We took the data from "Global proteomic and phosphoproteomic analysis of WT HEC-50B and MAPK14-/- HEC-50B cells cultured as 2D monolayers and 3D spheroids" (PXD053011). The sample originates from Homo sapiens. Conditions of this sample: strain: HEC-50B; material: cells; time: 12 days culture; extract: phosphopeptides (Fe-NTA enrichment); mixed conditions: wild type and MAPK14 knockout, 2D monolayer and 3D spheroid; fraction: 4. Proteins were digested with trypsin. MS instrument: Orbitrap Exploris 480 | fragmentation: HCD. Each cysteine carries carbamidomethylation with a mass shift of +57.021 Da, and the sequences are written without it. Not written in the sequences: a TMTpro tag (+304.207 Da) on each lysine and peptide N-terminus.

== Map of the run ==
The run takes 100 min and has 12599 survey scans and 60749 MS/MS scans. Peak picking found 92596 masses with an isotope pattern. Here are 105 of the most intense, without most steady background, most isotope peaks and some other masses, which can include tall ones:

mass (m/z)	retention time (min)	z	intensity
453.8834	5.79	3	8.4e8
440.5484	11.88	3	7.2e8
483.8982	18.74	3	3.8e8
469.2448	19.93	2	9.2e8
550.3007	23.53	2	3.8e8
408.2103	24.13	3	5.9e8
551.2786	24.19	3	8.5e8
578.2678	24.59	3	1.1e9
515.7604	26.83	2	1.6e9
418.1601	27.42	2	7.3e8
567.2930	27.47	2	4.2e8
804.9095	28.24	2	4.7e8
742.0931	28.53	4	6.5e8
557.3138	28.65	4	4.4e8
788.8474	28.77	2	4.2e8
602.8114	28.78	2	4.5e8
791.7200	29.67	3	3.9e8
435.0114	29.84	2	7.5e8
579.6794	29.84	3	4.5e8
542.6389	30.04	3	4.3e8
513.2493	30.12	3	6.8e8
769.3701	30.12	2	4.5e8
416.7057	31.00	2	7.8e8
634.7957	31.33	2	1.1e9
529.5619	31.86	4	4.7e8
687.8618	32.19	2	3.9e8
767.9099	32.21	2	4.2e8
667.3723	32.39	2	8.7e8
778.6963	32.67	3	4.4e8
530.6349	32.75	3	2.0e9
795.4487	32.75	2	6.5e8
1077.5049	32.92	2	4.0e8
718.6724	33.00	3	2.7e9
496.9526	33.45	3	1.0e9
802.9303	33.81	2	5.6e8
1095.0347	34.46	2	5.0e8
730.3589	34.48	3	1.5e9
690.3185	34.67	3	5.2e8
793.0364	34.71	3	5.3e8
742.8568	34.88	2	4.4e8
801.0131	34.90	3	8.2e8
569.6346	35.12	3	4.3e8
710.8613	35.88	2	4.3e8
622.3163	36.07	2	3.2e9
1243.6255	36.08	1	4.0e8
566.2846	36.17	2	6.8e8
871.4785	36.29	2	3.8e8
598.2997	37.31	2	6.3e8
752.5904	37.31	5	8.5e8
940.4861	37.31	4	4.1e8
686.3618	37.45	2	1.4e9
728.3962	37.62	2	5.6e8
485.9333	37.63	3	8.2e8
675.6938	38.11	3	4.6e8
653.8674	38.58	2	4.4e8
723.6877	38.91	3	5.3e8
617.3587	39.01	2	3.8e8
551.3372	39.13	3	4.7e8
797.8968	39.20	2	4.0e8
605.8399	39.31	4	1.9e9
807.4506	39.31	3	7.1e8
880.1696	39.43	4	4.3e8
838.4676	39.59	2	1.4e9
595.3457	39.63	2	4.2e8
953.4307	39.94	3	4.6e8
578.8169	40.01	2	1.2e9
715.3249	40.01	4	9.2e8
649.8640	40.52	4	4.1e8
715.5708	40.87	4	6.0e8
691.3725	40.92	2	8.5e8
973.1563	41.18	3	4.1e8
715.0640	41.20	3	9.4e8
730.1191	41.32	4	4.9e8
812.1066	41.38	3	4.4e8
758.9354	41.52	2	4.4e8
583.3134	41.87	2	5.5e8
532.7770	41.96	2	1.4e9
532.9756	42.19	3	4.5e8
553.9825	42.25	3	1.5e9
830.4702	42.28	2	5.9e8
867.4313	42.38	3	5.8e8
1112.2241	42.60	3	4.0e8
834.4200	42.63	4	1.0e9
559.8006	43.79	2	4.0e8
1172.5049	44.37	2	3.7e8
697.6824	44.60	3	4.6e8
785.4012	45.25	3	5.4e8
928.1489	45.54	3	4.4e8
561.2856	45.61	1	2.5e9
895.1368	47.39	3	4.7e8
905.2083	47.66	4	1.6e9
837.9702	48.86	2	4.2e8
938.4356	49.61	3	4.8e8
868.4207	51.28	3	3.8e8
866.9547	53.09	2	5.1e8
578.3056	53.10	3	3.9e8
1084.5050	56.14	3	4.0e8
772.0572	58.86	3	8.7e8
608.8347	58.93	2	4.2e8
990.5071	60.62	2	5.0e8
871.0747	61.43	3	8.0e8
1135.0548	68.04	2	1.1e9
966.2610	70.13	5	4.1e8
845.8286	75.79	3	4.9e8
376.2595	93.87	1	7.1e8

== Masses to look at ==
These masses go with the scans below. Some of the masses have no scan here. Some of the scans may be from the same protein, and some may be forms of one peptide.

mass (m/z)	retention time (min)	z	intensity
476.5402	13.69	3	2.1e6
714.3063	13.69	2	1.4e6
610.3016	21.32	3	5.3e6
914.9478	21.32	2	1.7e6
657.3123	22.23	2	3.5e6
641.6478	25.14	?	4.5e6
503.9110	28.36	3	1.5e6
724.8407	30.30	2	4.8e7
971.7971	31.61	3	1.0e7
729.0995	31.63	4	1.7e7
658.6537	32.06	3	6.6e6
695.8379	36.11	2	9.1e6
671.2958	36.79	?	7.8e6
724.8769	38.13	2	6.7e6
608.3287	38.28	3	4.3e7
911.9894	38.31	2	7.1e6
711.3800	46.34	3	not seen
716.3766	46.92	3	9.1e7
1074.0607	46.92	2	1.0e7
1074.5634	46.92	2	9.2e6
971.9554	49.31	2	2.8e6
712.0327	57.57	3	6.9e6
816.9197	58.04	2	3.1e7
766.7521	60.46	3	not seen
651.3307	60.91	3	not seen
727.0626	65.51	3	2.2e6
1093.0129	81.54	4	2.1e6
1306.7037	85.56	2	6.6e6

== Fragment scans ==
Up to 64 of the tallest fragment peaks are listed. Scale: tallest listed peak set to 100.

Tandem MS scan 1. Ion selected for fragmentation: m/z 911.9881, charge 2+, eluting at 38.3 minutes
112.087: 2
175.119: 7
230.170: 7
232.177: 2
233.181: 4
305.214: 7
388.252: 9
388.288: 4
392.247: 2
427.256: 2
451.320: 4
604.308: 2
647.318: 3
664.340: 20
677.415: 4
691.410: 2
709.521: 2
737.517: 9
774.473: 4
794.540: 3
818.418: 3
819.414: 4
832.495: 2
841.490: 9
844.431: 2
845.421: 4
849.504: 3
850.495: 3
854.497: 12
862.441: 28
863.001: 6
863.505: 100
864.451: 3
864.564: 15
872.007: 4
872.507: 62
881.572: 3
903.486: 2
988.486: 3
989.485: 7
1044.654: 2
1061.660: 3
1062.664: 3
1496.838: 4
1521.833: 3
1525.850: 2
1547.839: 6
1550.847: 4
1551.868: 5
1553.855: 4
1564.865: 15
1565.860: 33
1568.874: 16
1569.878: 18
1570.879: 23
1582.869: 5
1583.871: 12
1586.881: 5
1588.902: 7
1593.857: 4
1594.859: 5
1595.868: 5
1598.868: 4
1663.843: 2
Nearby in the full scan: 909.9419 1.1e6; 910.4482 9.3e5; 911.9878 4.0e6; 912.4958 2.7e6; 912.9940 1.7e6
Marked peaks: y1+ at 175.119; y6+ at 664.340; y8+ at 862.441; b1+ at 737.517; b2+ at 794.540; y6-NH3+ at 647.318; y8-H2O+ at 844.431; y8-NH3+ at 845.421; y10-H3PO4+ at 988.486; b5-H3PO4+ at 1061.660; a1+ at 709.521; precursor-H3PO4++ at 863.001; precursor-NH3++ at 903.486; R-NH3 immonium at 112.087; cleaved tag at 305.214; b5-H3PO4+ 13C at 1062.664
Sequence: KGS(+79.97)PTPGFSTR
Conf.: highly likely, 90%
Lower-ranked matches: KGSPT(+79.97)PGFSTR (less likely, 5%)
The fragments leave the site open.
Protein: Protein FAM83H (FAM83H, Q6ZRV2)

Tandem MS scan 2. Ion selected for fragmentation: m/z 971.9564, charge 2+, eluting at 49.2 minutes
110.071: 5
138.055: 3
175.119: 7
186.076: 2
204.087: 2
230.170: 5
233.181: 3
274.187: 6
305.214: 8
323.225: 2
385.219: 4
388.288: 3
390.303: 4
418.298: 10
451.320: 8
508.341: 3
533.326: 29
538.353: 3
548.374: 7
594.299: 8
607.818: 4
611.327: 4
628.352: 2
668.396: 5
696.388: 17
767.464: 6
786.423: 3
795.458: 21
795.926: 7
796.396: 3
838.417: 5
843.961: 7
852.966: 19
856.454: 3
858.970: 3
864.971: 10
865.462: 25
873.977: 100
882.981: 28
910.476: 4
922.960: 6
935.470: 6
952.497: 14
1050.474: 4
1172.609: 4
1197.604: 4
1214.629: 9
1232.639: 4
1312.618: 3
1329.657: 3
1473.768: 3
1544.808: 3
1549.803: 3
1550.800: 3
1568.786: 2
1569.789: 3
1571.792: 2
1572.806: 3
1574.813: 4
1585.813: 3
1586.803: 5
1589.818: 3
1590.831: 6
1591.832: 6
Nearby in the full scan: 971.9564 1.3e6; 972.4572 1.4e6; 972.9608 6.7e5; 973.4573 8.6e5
Marked peaks: y1+ at 175.119; y2+ at 274.187; b1+ at 418.298; b2+ at 533.326; b3+ at 696.388; b4+ at 795.458; y3-H2O+ at 385.219; y5-H3PO4+ at 628.352; y7-H3PO4+ at 786.423; y9-H3PO4+ at 1050.474; a1+ at 390.303; a3+ at 668.396; a4+ at 767.464; precursor-H3PO4++ at 922.960; cleaved tag at 305.214
Sequence: LDYVPS(+79.97)SAS(+79.97)REVR
Conf.: more likely than not, 80%
Lower-ranked matches: LDYVPS(+79.97)S(+79.97)ASREVR (less likely, 10%); LDYVPSS(+79.97)AS(+79.97)REVR (less likely, 5%)
The fragments leave the site open.
Protein: Protein FAM83H (FAM83H, Q6ZRV2)

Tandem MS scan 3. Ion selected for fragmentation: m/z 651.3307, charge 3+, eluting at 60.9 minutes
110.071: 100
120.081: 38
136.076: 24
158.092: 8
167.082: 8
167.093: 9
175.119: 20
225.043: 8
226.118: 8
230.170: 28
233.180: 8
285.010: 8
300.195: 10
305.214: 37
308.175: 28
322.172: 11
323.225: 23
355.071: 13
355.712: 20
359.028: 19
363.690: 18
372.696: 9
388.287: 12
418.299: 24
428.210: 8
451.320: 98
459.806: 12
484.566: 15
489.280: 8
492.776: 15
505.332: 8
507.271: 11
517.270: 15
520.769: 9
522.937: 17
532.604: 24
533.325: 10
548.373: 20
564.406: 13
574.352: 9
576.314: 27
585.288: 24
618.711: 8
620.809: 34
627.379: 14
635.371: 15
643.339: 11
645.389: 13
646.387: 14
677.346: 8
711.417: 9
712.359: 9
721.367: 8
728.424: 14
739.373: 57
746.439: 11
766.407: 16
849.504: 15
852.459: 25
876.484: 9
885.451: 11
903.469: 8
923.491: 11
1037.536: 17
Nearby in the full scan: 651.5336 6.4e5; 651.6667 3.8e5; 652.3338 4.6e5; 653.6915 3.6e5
Marked peaks: y1+ at 175.119; y4+ at 489.280; y5+ at 576.314; y6+ at 739.373; y7+ at 852.459; y8+ at 923.491; y9+ at 1037.536; b1+ at 418.299; b2+ at 505.332; y1-NH3+ at 158.092; y6-H2O+ at 721.367; b3-H3PO4+ at 574.352; b4-H3PO4+ at 645.389; b5-H3PO4+ at 746.439; Y immonium at 136.076; cleaved tag at 305.214
Sequence: LSS(+79.97)ATANALYSSNLR
Conf.: more likely than not, 80%
Lower-ranked matches: LSSAT(+79.97)ANALYSSNLR (less likely, 15%)
The fragments leave the site open.
Protein: Protein FAM83H (FAM83H, Q6ZRV2)

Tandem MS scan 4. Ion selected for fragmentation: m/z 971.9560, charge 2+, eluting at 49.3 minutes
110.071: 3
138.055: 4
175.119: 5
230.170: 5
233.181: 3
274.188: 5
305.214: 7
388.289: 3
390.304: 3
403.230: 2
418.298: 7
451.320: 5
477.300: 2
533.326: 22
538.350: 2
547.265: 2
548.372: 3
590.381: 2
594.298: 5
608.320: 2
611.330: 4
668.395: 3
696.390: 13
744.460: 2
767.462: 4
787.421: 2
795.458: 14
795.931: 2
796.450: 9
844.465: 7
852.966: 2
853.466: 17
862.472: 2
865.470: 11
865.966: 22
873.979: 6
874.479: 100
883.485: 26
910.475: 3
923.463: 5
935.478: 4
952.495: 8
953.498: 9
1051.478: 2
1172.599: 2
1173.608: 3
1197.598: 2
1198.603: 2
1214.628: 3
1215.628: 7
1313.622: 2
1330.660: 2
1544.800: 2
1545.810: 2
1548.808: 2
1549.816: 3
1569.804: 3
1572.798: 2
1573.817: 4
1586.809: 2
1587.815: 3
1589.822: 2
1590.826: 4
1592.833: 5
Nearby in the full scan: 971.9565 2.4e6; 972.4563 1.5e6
Marked peaks: y1+ at 175.119; y2+ at 274.188; y3+ at 403.230; b1+ at 418.298; b2+ at 533.326; b3+ at 696.390; b4+ at 795.458; a1+ at 390.304; a3+ at 668.395; a4+ at 767.462; cleaved tag at 305.214
Sequence: LDYVPS(+79.97)SAS(+79.97)REVR
Conf.: about even, 40%
Lower-ranked matches: LDYVPS(+79.97)S(+79.97)ASREVR (less likely, 30%); LDYVPSS(+79.97)AS(+79.97)REVR (less likely, 25%)
The fragments leave the site open.
Protein: Protein FAM83H (FAM83H, Q6ZRV2)

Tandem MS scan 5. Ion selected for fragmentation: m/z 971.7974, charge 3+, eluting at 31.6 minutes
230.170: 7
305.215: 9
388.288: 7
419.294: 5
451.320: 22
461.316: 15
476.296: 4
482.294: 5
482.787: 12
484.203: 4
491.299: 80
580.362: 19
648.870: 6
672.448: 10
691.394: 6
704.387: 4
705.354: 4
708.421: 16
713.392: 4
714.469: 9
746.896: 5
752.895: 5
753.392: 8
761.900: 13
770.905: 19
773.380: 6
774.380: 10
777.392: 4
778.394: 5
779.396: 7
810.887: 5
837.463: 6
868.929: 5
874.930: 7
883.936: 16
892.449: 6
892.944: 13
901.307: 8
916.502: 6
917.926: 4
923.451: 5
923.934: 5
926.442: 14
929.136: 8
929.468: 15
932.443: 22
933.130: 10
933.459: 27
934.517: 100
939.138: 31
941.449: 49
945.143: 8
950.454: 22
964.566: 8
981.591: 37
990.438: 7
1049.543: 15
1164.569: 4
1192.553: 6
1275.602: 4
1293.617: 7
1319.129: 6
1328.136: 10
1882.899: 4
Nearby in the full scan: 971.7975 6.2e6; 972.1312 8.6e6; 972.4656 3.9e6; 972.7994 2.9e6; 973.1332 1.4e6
Marked peaks: y1+ at 451.320; y2+ at 580.362; y3+ at 708.421; y4+ at 837.463; y5+ at 934.517; y6+ at 1049.543; y7+ at 1164.569; y8+ at 1293.617; b1+ at 461.316; b3+ at 714.469; b11++ at 810.887; b14++ at 990.438; y3-NH3+ at 691.394; y5-H2O+ at 916.502; y8-H2O+ at 1275.602; b6-H3PO4+ at 981.591; b6-H3PO4++ at 491.299; b10-H3PO4++ at 704.387; b11-H3PO4++ at 761.900; b13-H3PO4++ at 883.936; b14-H3PO4++ at 941.449; precursor-H3PO4+++ at 939.138; int. PEQE at 484.203; cleaved tag at 305.215
Sequence: RPRPST(+79.97)PAEEDEDDPEQEK
Conf.: highly likely, 95%
Protein: Histone-lysine N-methyltransferase SETD1A (SETD1A, O15047)

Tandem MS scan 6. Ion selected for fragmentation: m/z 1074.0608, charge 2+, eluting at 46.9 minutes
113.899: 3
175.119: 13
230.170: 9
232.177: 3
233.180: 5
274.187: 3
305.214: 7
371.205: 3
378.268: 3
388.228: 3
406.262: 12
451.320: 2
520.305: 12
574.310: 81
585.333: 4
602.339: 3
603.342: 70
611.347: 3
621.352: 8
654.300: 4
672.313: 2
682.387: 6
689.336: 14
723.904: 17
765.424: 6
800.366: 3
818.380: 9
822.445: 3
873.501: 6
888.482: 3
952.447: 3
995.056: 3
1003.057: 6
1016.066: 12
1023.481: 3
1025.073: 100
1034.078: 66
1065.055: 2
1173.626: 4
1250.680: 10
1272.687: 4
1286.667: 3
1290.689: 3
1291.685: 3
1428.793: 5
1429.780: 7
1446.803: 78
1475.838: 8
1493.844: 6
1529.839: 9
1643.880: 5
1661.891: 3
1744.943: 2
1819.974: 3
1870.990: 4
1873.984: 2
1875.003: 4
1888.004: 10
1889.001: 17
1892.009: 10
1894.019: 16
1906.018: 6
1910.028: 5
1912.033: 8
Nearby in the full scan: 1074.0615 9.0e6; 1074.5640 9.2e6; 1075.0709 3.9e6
Marked peaks: y1+ at 175.119; y2+ at 274.187; y3+ at 388.228; y4+ at 574.310; y5+ at 689.336; y6+ at 818.380; y7+ at 1250.680; y9+ at 1446.803; y9++ at 723.904; b1+ at 406.262; b2+ at 520.305; y3-NH3+ at 371.205; y5-NH3+ at 672.313; y6-H2O+ at 800.366; y9-H2O+ at 1428.793; y9-NH3+ at 1429.780; y10-H3PO4+ at 1529.839; y10-H3PO4++ at 765.424; y11-H3PO4+ at 1643.880; y11-H3PO4++ at 822.445; b3-H3PO4+ at 603.342; b8-H3PO4+ at 1475.838; b10-H3PO4++ at 888.482; a1+ at 378.268; precursor-H3PO4++ at 1025.073; precursor-H2O++ at 1065.055; int. PVKED at 873.501; cleaved tag at 305.214
Sequence: TNT(+79.97)PVKEDWNVR
Conf.: almost certain, 99%
Protein: General transcription factor II-I (GTF2I, P78347)

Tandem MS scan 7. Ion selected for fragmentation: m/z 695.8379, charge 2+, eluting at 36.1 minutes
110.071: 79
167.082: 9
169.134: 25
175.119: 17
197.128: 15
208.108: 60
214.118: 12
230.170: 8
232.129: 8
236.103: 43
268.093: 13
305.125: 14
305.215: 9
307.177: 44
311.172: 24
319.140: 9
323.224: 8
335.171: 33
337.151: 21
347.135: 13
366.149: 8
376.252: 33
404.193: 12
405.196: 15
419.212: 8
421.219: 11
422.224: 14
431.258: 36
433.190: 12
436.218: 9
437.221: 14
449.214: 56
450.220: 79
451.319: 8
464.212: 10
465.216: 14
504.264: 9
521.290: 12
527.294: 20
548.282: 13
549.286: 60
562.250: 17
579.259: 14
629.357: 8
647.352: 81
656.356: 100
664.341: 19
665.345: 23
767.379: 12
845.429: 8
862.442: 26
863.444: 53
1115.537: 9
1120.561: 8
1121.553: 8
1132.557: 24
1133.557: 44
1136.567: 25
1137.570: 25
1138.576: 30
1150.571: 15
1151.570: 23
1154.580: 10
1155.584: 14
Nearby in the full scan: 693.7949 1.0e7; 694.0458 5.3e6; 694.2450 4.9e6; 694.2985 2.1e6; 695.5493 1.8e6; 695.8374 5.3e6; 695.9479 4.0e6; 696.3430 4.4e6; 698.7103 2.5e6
Relative to scan 1, this peptide measures about 432.30 Da lighter. Shared peaks include that scan's y1+, y6+ and y8+.
Marked peaks: y1+ at 175.119; y6+ at 664.341; y8+ at 862.442; y5-H2O+ at 549.286; y8-NH3+ at 845.429; b2-H3PO4+ at 431.258; b4-H3PO4+ at 629.357; cleaved tag at 305.215
Sequence: GS(+79.97)PTPGFSTR
Conf.: highly likely, 90%
Protein: Protein FAM83H (FAM83H, Q6ZRV2)

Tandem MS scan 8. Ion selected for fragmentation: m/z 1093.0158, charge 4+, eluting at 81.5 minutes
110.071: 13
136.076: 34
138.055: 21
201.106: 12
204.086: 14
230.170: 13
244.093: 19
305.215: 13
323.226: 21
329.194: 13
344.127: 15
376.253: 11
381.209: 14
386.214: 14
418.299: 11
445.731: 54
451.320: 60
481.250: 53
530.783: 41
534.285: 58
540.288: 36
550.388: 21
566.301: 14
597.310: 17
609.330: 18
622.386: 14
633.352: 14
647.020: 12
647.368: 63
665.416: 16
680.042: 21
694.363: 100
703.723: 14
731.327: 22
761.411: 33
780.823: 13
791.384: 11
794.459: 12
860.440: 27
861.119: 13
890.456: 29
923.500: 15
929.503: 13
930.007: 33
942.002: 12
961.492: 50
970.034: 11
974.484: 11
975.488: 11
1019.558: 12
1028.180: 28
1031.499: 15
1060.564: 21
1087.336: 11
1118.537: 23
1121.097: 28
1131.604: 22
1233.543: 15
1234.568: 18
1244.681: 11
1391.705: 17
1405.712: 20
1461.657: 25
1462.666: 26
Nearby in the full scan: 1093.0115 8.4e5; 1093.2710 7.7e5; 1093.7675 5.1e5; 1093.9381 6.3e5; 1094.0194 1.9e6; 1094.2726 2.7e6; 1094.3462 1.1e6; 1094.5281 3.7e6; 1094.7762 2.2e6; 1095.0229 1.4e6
Marked peaks: y3+ at 329.194; y4+ at 386.214; y6+ at 540.288; y7+ at 597.310; y8+ at 694.363; b2+ at 534.285; b3+ at 647.368; b4+ at 761.411; b5+ at 890.456; b6+ at 961.492; b7+ at 1060.564; b8+ at 1131.604; b9+ at 1244.681; b14++ at 929.503; y10-H3PO4+ at 860.440; y12-H3PO4+ at 974.484; y13-H3PO4+ at 1031.499; y14-H3PO4+ at 1118.537; y17-H3PO4+ at 1461.657; y17-H3PO4++ at 731.327; int. NE at 244.093; int. PMD at 344.127; Y immonium at 136.076; cleaved tag at 305.215; b14++ 13C at 930.007; y12-H3PO4+ 13C at 975.488; y17-H3PO4+ 13C at 1462.666
Sequence: NDINEAVALLTNERPGLDYGGYEPMDSGGGPS(+79.97)PGPGGGPR isolated at M+1
Conf.: highly likely, 85%
Lower-ranked matches: NDINEAVALLTN(+0.98)ERPGLDYGGYEPMDSGGGPS(+79.97)PGPGGGPR (less likely, 15%)
Deamidation and a 13C precursor both add about 1 Da.
Protein: Ubiquitin carboxyl-terminal hydrolase 24 (USP24, Q9UPU5)

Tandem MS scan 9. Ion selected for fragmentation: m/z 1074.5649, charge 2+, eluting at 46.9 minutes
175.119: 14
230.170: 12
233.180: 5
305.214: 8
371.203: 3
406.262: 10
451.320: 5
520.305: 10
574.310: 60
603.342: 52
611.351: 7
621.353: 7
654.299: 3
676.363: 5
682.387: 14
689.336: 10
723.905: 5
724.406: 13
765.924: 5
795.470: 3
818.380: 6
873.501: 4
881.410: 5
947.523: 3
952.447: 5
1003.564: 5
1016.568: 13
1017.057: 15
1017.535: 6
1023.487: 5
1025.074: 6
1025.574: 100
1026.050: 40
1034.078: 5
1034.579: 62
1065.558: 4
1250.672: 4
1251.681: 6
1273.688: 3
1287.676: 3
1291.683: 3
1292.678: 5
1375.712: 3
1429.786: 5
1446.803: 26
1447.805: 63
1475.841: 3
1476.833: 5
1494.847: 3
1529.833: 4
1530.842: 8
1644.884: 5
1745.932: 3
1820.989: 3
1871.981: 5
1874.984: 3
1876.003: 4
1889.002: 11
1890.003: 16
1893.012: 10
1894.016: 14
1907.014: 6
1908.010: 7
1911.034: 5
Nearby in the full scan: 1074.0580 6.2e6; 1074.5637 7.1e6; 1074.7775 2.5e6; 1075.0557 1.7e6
Marked peaks: y1+ at 175.119; y4+ at 574.310; y5+ at 689.336; y6+ at 818.380; y7+ at 1250.672; y9+ at 1446.803; y9++ at 723.905; b1+ at 406.262; b2+ at 520.305; y3-NH3+ at 371.203; y9-NH3+ at 1429.786; y10-H3PO4+ at 1529.833; b3-H3PO4+ at 603.342; b8-H3PO4+ at 1475.841; precursor-H3PO4++ at 1025.074; int. PVKED at 873.501; cleaved tag at 305.214; y9++ 13C at 724.406; precursor-H3PO4++ 13C at 1025.574; y7+ 13C at 1251.681; y9+ 13C at 1447.805; b8-H3PO4+ 13C at 1476.833; y10-H3PO4+ 13C at 1530.842
Sequence: TNT(+79.97)PVKEDWNVR isolated at M+1
Conf.: almost certain, 99%
Protein: General transcription factor II-I (GTF2I, P78347)

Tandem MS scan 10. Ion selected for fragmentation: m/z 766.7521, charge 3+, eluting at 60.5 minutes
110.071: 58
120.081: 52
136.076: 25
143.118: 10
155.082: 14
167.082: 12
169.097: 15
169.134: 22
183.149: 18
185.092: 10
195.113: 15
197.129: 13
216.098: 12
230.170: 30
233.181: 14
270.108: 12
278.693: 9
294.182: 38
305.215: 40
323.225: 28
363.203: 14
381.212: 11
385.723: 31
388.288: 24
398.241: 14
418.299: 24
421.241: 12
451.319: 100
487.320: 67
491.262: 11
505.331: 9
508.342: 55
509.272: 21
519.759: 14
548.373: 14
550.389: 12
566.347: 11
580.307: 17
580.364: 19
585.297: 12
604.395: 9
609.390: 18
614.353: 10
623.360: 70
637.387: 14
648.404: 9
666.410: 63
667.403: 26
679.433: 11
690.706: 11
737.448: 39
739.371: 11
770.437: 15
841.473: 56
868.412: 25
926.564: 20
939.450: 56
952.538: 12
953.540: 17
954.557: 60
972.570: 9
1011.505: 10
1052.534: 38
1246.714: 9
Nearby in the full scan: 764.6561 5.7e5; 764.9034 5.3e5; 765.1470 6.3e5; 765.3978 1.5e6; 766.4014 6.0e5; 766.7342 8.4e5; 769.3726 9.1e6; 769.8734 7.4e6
Marked peaks: y1+ at 451.319; y2+ at 508.342; y3+ at 609.390; y4+ at 666.410; y5+ at 737.448; y7+ at 952.538; y10++ at 623.360; b1+ at 418.299; b2+ at 585.297; b4+ at 739.371; b5+ at 868.412; b6+ at 939.450; b7+ at 1052.534; y4-H2O+ at 648.404; y10-H2O++ at 614.353; b2-H3PO4+ at 487.320; b5-H3PO4+ at 770.437; b6-H3PO4+ at 841.473; b7-H3PO4+ at 954.557; int. PG at 155.082; int. PV-CO at 169.134; int. PP at 195.113; int. PV at 197.129; int. SQ at 216.098; int. PPV at 294.182; int. PPVS at 381.212; int. PPVSQ at 509.272; int. PPVSQA at 580.307; cleaved tag at 305.215; y7+ 13C at 953.540
Sequence: LS(+79.97)PGEALPPVSQAGTGK isolated at M+1
Conf.: almost certain, 99%
Protein: Tensin-2 (TNS2, Q63HR2)

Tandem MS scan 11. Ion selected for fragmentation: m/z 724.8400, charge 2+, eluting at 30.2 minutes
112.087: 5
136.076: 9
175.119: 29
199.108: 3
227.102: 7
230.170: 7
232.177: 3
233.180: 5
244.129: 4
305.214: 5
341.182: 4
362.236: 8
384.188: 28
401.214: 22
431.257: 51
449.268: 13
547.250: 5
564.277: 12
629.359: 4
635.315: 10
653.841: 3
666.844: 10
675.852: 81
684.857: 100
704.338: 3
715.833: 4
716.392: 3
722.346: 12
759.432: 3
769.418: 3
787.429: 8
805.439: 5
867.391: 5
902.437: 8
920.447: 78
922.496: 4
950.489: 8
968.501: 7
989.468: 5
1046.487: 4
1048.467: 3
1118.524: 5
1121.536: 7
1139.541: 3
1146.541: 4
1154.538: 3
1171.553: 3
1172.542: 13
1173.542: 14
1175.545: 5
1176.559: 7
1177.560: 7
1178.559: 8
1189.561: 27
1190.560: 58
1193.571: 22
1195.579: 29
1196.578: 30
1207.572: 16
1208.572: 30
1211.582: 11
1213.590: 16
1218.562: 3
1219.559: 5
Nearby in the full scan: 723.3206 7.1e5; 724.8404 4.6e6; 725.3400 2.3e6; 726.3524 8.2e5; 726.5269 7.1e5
Marked peaks: y1+ at 175.119; y3+ at 401.214; y4+ at 564.277; y5+ at 635.315; y6+ at 722.346; y8+ at 920.447; b1+ at 362.236; b7+ at 1048.467; y3-NH3+ at 384.188; y4-NH3+ at 547.250; y6-H2O+ at 704.338; y8-H2O+ at 902.437; y9-H3PO4+ at 989.468; b2-H3PO4+ at 431.257; b4-H3PO4+ at 629.359; b5-H3PO4+ at 716.392; b6-H3PO4+ at 787.429; b6-H2O+ at 867.391; b7-H3PO4+ at 950.489; precursor-H3PO4++ at 675.852; precursor-H2O++ at 715.833; int. PT at 199.108; int. PE at 227.102; R-NH3 immonium at 112.087; Y immonium at 136.076; cleaved tag at 305.214
Sequence: GS(+79.97)PTSAYPER
Conf.: almost certain, 98%
Protein: Protein FAM83H (FAM83H, Q6ZRV2)

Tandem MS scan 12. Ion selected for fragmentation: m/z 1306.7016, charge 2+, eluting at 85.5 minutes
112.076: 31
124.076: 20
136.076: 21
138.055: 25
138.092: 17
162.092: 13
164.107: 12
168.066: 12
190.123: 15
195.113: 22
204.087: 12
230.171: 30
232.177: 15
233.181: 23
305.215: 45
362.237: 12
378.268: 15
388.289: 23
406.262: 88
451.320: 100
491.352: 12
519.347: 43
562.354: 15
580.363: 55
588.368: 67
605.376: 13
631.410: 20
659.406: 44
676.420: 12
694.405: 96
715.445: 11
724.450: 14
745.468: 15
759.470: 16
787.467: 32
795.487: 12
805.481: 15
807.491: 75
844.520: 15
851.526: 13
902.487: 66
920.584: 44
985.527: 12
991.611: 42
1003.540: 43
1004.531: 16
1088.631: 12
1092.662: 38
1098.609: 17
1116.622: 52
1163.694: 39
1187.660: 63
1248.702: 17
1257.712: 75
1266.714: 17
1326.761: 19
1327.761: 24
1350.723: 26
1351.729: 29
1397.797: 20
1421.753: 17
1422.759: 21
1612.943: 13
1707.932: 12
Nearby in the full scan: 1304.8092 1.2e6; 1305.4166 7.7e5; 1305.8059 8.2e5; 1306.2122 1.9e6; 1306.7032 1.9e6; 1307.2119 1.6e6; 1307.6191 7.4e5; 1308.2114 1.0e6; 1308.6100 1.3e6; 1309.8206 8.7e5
Marked peaks: y1+ at 451.320; y2+ at 580.363; y3+ at 694.405; y4+ at 807.491; y6+ at 991.611; y7+ at 1092.662; y8+ at 1163.694; y9+ at 1326.761; y10+ at 1397.797; b1+ at 406.262; b2+ at 519.347; y2-H2O+ at 562.354; b3-H3PO4+ at 588.368; b4-H3PO4+ at 659.406; b5-H3PO4+ at 787.467; b6-H3PO4+ at 902.487; b7-H3PO4+ at 1003.540; b8-H3PO4+ at 1116.622; b9-H3PO4+ at 1187.660; b10-H3PO4+ at 1350.723; b11-H3PO4+ at 1421.753; a1+ at 378.268; a2+ at 491.352; Y immonium at 136.076; cleaved tag at 305.215; y9+ 13C at 1327.761; b10-H3PO4+ 13C at 1351.729; b11-H3PO4+ 13C at 1422.759
Sequence: TIS(+79.97)AQDTLAYATALLNEK isolated at M+1
Conf.: highly likely, 95%
Protein: Ubiquitin carboxyl-terminal hydrolase 24 (USP24, Q9UPU5)

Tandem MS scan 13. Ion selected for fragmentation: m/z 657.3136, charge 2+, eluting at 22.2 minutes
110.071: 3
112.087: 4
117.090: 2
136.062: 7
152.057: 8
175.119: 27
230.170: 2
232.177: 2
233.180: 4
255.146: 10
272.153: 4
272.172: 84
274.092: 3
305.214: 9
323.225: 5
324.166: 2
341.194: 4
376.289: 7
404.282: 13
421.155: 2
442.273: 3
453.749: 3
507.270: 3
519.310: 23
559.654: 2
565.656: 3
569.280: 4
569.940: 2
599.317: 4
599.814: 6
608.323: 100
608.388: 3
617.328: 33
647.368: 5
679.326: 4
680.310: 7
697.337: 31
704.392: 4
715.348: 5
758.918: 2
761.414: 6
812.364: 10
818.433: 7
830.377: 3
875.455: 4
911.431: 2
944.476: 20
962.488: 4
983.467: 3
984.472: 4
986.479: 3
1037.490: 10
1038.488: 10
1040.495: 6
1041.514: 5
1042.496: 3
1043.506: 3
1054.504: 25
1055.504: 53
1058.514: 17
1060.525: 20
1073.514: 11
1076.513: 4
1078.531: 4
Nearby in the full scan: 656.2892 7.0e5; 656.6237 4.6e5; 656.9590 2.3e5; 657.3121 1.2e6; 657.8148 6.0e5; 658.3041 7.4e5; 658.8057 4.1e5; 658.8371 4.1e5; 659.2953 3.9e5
Marked peaks: y1+ at 175.119; y2+ at 272.172; b1+ at 404.282; b2+ at 519.310; b3+ at 647.368; b4+ at 704.392; b5+ at 761.414; b6+ at 818.433; b7+ at 875.455; y2-NH3+ at 255.146; y3-H3PO4+ at 341.194; y3-H2O+ at 421.155; y7-H3PO4+ at 569.280; y8-H3PO4+ at 697.337; y9-H3PO4+ at 812.364; b8-H3PO4+ at 944.476; a1+ at 376.289; precursor-H3PO4++ at 608.323; R-NH3 immonium at 112.087; cleaved tag at 305.214
Sequence: VDQGGGGS(+79.97)PR
Conf.: almost certain, 99%
Protein: Ubiquitin carboxyl-terminal hydrolase 24 (USP24, Q9UPU5)

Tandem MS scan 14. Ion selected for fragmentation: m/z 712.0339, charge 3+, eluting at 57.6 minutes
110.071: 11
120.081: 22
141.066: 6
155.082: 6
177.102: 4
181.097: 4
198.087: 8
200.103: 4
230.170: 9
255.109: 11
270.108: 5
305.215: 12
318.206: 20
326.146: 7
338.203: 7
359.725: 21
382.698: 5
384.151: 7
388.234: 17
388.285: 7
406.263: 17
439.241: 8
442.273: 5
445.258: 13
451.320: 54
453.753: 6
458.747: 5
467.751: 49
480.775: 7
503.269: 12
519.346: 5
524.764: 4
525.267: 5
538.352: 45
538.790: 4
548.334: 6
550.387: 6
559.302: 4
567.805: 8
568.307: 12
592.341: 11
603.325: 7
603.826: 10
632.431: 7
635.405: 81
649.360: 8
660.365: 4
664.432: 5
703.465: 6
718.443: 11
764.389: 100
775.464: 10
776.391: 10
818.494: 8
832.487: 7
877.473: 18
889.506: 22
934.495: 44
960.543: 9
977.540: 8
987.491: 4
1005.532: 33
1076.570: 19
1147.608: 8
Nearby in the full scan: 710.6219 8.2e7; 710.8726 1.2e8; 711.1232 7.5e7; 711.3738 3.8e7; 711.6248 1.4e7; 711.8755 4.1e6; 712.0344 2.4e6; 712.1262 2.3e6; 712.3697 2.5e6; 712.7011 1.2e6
Marked peaks: y1+ at 451.320; y2+ at 538.352; y3+ at 635.405; y3++ at 318.206; y7+ at 987.491; b1+ at 406.263; b2+ at 592.341; b3+ at 649.360; b4+ at 764.389; b5+ at 877.473; b6+ at 934.495; b7+ at 1005.532; b8+ at 1076.570; b9+ at 1147.608; y4-H3PO4+ at 718.443; y4-H3PO4++ at 359.725; y5-H3PO4+ at 775.464; y5-H3PO4++ at 388.234; y6-H3PO4+ at 832.487; y7-H3PO4+ at 889.506; y7-H3PO4++ at 445.258; y8-H3PO4+ at 960.543; y8-H3PO4++ at 480.775; a7+ at 977.540; int. GAA at 200.103; cleaved tag at 305.215
Sequence: TWGDLGAAAGGGT(+79.97)PSK
Conf.: almost certain, 99%
Protein: cAMP-dependent protein kinase type II-beta regulatory subunit (PRKAR2B, P31323)

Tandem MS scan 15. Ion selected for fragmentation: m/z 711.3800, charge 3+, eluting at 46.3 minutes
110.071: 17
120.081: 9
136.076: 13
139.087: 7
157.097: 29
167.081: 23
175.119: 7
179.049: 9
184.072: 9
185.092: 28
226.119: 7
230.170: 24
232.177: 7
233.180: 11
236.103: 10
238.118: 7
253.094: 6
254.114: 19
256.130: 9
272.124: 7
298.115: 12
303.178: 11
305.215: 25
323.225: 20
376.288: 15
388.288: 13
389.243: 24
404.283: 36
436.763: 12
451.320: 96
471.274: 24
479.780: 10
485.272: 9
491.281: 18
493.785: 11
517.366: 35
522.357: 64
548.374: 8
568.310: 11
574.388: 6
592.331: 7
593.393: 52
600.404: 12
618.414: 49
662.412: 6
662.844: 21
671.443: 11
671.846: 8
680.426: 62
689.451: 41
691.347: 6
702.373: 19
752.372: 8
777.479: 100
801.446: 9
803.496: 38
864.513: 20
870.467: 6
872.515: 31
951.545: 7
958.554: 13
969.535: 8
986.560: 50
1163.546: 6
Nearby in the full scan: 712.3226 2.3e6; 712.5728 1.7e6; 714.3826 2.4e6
Marked peaks: y1+ at 451.320; y2+ at 522.357; y3+ at 593.393; y4+ at 680.426; y5+ at 777.479; y5++ at 389.243; y6+ at 864.513; y7+ at 951.545; b1+ at 404.283; b2+ at 517.366; b3+ at 618.414; b4+ at 689.451; b5+ at 803.496; y4-H2O+ at 662.412; b3-H2O+ at 600.404; b4-H2O+ at 671.443; b6-H3PO4+ at 872.515; b7-H3PO4+ at 986.560; a1+ at 376.288; int. PS-CO at 157.097; int. PS-H2O at 167.081; int. PS at 185.092; int. PSA-H2O at 238.118; int. PSS-H2O at 254.114; int. PSA at 256.130; int. PSS at 272.124; cleaved tag at 305.215
Sequence: VLTANS(+79.97)NPSSPSAAK
Conf.: almost certain, 99%
Protein: MRG/MORF4L-binding protein (MRGBP, Q9NV56)

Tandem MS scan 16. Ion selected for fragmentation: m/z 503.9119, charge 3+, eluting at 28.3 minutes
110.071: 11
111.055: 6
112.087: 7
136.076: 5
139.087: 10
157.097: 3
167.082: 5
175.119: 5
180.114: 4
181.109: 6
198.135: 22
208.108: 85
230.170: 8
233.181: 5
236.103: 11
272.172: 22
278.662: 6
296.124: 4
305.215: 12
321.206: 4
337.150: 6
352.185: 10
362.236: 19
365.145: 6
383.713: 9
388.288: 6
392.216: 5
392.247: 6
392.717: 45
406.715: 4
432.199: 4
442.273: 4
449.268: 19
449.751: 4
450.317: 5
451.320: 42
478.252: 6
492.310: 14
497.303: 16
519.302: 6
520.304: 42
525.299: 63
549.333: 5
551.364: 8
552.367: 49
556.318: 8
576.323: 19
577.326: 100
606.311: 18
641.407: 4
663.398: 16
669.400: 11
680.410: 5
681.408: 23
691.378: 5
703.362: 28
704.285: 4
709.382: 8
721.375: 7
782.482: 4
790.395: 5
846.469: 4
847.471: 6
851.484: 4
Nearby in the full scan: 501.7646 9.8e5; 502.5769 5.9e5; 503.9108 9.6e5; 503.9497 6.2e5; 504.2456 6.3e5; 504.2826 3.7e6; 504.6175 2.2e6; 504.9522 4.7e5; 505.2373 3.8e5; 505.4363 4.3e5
Marked peaks: y1+ at 175.119; y2+ at 272.172; y6+ at 704.285; b1+ at 362.236; b2+ at 525.299; b4+ at 709.382; y4-H3PO4+ at 478.252; y6-H3PO4+ at 606.311; y7-H3PO4+ at 703.362; y7-H3PO4++ at 352.185; y8-H3PO4+ at 790.395; b4-H2O+ at 691.378; a2+ at 497.303; H immonium at 110.071; R-NH3 immonium at 112.087; Y immonium at 136.076; cleaved tag at 305.215
Sequence: GYPSPGAHS(+79.97)PR
Conf.: almost certain, 99%
Protein: Tensin-2 (TNS2, Q63HR2)

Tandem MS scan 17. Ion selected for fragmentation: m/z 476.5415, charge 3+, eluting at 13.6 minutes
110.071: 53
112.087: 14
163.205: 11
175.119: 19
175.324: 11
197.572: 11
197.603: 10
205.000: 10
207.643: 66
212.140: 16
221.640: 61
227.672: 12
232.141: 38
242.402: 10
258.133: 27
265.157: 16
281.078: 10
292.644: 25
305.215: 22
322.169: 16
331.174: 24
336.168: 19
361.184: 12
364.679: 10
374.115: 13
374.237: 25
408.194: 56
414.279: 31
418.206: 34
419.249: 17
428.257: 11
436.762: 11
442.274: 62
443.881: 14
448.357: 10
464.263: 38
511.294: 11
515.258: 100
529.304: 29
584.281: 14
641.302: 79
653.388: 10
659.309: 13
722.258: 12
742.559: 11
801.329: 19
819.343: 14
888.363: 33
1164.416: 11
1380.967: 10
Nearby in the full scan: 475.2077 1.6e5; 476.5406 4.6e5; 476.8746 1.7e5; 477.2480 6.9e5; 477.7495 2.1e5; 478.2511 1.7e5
Marked peaks: y1+ at 175.119; y2+ at 232.141; y3+ at 361.184; y4+ at 418.206; y5+ at 515.258; y5++ at 258.133; b1+ at 442.274; b1++ at 221.640; b2+ at 529.304; b2++ at 265.157; y6-H3PO4+ at 584.281; y6-H3PO4++ at 292.644; y7-H3PO4+ at 641.302; y7-NH3+ at 722.258; y8-H3PO4+ at 801.329; y9-H3PO4+ at 888.363; b2-H2O+ at 511.294; b3-H2O++ at 336.168; b4-H2O++ at 364.679; b5-H3PO4++ at 408.194; a1+ at 414.279; precursor-H3PO4+++ at 443.881; H immonium at 110.071; R-NH3 immonium at 112.087; cleaved tag at 305.215
Sequence: HSCGS(+79.97)PGEGR
Conf.: almost certain, 99%
Protein: Tensin-2 (TNS2, Q63HR2)

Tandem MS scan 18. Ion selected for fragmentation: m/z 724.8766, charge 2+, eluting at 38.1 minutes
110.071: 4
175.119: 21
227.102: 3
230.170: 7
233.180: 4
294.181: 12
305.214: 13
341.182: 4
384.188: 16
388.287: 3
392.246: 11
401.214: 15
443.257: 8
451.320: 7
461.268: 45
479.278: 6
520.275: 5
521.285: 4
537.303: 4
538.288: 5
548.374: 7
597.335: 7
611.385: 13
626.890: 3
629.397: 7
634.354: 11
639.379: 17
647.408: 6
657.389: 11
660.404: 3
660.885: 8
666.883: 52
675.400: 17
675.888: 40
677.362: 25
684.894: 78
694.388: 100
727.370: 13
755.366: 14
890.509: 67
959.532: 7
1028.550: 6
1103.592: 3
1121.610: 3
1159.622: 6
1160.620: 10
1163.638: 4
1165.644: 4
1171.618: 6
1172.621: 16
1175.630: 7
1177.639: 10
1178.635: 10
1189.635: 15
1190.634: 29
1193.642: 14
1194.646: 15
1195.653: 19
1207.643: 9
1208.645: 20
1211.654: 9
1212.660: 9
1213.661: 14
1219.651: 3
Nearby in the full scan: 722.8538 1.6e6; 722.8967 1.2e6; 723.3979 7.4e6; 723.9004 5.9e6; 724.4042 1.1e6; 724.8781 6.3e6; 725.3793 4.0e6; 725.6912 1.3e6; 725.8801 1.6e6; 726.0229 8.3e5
Marked peaks: y1+ at 175.119; y3+ at 401.214; y5+ at 597.335; y6+ at 694.388; y8+ at 890.509; b1+ at 392.246; b4+ at 755.366; y3-NH3+ at 384.188; y6-NH3+ at 677.362; y9-H3PO4+ at 959.532; b2-H3PO4+ at 461.268; b4-H3PO4+ at 657.389; a4+ at 727.370; precursor-H3PO4++ at 675.888; int. PE at 227.102; int. PVP at 294.181; int. PPVPE at 520.275; cleaved tag at 305.214
Sequence: SS(+79.97)PVPPVPER
Conf.: almost certain, 99%
Protein: Protein FAM83H (FAM83H, Q6ZRV2)

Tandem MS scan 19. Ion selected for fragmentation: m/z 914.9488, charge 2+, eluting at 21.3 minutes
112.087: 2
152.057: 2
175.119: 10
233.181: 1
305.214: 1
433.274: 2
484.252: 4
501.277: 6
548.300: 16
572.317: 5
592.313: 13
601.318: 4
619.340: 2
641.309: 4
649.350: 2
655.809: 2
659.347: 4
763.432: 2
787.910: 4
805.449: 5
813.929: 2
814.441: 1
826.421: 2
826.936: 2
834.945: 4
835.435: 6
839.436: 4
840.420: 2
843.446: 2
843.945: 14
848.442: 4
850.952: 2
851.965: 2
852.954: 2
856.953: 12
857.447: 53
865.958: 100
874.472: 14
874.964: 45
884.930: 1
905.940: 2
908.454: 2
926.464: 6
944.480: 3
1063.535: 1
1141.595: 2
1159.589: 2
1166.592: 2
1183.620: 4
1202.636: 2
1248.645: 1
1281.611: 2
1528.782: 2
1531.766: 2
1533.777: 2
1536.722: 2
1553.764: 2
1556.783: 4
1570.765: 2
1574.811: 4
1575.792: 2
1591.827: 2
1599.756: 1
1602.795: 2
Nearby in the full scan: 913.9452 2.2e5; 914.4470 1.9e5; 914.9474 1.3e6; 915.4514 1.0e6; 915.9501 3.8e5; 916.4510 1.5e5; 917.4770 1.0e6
Marked peaks: y1+ at 175.119; y4+ at 501.277; y5+ at 572.317; y6+ at 659.347; y8+ at 857.447; y11+ at 1281.611; y11++ at 641.309; b1+ at 433.274; b2+ at 548.300; b3+ at 649.350; b4+ at 805.449; y4-NH3+ at 484.252; y8-H2O+ at 839.436; y8-NH3+ at 840.420; y9-H3PO4+ at 926.464; y11-H3PO4+ at 1183.620; y11-H3PO4++ at 592.313; b5-H3PO4+ at 874.472; b8-H3PO4+ at 1159.589; b9-H2O++ at 655.809; b12-H3PO4+ at 1556.783; precursor-H3PO4++ at 865.958; precursor-H2O++ at 905.940; R-NH3 immonium at 112.087; cleaved tag at 305.214
Sequence: QDTRS(+79.97)PTSAPTQR
Conf.: almost certain, 99%
Protein: Tensin-2 (TNS2, Q63HR2)

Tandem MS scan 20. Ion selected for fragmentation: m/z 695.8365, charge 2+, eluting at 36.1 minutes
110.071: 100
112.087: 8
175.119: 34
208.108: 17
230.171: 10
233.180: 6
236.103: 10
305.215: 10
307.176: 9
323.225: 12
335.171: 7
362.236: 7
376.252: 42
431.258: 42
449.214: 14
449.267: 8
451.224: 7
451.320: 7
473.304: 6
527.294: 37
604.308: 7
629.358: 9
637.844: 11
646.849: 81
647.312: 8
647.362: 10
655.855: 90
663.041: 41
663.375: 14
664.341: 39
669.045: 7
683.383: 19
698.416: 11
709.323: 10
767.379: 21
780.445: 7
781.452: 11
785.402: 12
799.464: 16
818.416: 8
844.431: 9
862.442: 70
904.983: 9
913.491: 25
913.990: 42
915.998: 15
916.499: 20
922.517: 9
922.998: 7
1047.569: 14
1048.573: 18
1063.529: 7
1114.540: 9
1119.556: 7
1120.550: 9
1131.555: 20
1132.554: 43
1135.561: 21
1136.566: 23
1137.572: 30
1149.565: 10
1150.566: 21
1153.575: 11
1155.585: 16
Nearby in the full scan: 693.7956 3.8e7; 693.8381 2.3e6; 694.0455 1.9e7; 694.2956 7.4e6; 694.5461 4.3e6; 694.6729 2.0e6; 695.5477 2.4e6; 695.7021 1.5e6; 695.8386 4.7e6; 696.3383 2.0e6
Same precursor as scan 7 and at about the same time. Shared peaks include that scan's y1+, y6+ and y8+.
Marked peaks: y1+ at 175.119; y6+ at 664.341; y8+ at 862.442; b1+ at 362.236; y6-NH3+ at 647.312; y8-H2O+ at 844.431; b2-H3PO4+ at 431.258; b4-H3PO4+ at 629.358; b4-H2O+ at 709.323; precursor-H3PO4++ at 646.849; R-NH3 immonium at 112.087; cleaved tag at 305.215
Sequence: GS(+79.97)PTPGFSTR
Conf.: highly likely, 90%
Protein: Protein FAM83H (FAM83H, Q6ZRV2)

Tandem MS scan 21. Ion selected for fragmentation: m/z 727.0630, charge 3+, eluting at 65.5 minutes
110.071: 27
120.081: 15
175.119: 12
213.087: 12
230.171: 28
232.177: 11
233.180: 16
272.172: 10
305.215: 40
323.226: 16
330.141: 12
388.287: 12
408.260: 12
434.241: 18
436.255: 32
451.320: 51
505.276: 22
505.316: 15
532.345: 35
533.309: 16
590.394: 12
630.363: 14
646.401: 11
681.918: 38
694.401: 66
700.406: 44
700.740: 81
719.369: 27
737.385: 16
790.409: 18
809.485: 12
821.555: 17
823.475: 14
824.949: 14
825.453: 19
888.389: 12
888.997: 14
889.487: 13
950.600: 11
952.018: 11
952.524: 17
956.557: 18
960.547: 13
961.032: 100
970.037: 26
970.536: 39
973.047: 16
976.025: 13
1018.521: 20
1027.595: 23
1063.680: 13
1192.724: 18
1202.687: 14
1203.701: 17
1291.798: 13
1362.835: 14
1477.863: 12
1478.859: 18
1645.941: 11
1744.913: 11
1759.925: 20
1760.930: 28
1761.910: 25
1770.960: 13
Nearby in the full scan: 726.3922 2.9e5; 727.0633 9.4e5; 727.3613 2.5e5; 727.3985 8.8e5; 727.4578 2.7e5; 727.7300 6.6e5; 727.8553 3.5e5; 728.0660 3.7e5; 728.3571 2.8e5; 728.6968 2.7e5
Marked peaks: y1+ at 451.320; y4+ at 821.555; y5+ at 950.600; y6+ at 1063.680; y6++ at 532.345; y7+ at 1192.724; y8+ at 1291.798; y8++ at 646.401; y9+ at 1362.835; y9++ at 681.918; y10+ at 1477.863; b1+ at 436.255; b5+ at 888.389; y2-NH3+ at 590.394; y12-H3PO4+ at 1645.941; y12-H3PO4++ at 823.475; b2-H3PO4+ at 505.276; b4-H3PO4+ at 719.369; b5-H3PO4+ at 790.409; b6-H3PO4+ at 889.487; b7-H3PO4+ at 1018.521; a1+ at 408.260; precursor-H3PO4+++ at 694.401; cleaved tag at 305.215; y10+ 13C at 1478.859
Sequence: MS(+79.97)VDAVEIETLRK
Conf.: almost certain, 99%
Protein: General transcription factor II-I (GTF2I, P78347)

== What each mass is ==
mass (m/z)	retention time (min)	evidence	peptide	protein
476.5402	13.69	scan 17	HSCGS(+79.97)PGEGR	TNS2
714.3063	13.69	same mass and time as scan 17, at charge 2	HSCGS(+79.97)PGEGR	TNS2
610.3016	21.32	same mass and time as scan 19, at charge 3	QDTRS(+79.97)PTSAPTQR	TNS2
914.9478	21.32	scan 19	QDTRS(+79.97)PTSAPTQR	TNS2
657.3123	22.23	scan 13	VDQGGGGS(+79.97)PR	USP24
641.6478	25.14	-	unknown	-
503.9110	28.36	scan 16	GYPSPGAHS(+79.97)PR	TNS2
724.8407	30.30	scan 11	GS(+79.97)PTSAYPER	FAM83H
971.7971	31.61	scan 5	RPRPST(+79.97)PAEEDEDDPEQEK	SETD1A
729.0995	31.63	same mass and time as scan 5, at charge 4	RPRPST(+79.97)PAEEDEDDPEQEK	SETD1A
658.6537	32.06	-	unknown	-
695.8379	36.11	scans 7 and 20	GS(+79.97)PTPGFSTR	FAM83H
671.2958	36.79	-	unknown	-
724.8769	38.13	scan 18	SS(+79.97)PVPPVPER	FAM83H
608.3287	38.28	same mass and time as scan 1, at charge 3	KGS(+79.97)PTPGFSTR (site uncertain)	FAM83H
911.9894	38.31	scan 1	KGS(+79.97)PTPGFSTR (site uncertain)	FAM83H
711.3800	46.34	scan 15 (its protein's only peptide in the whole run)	VLTANS(+79.97)NPSSPSAAK	MRGBP (rests on one peptide)
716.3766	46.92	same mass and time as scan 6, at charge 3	TNT(+79.97)PVKEDWNVR	GTF2I
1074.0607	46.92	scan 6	TNT(+79.97)PVKEDWNVR	GTF2I
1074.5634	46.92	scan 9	TNT(+79.97)PVKEDWNVR isolated at M+1	GTF2I
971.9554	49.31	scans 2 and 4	LDYVPS(+79.97)SAS(+79.97)REVR (site uncertain)	FAM83H
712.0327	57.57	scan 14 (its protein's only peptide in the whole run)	TWGDLGAAAGGGT(+79.97)PSK	PRKAR2B (rests on one peptide)
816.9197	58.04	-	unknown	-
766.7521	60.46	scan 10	LS(+79.97)PGEALPPVSQAGTGK isolated at M+1	TNS2
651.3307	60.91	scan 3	LSS(+79.97)ATANALYSSNLR (site uncertain)	FAM83H
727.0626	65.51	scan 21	MS(+79.97)VDAVEIETLRK	GTF2I
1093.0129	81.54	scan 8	NDINEAVALLTNERPGLDYGGYEPMDSGGGPS(+79.97)PGPGGGPR isolated at M+1	USP24
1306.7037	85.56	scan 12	TIS(+79.97)AQDTLAYATALLNEK isolated at M+1	USP24

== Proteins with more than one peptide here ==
- Scans 1, 2, 3, 4, 7, 11, 18 and 20: 6 peptides of Protein FAM83H (FAM83H, Q6ZRV2). These scans cover residues 508-520, 869-889, 924-933 and 1023-1037 of its 1179 residues.
- Scans 6, 9 and 21: 2 peptides of General transcription factor II-I (GTF2I, P78347). These scans cover residues 102-114 and 556-567 of its 998 residues.
- Scans 8, 12 and 13: 3 peptides of Ubiquitin carboxyl-terminal hydrolase 24 (USP24, Q9UPU5). These scans cover residues 32-71, 1936-1945 and 2559-2576 of its 2620 residues.
- Scans 10, 16, 17 and 19: 4 peptides of Tensin-2 (TNS2, Q63HR2). These scans cover residues 807-827 and 927-956 of its 1409 residues.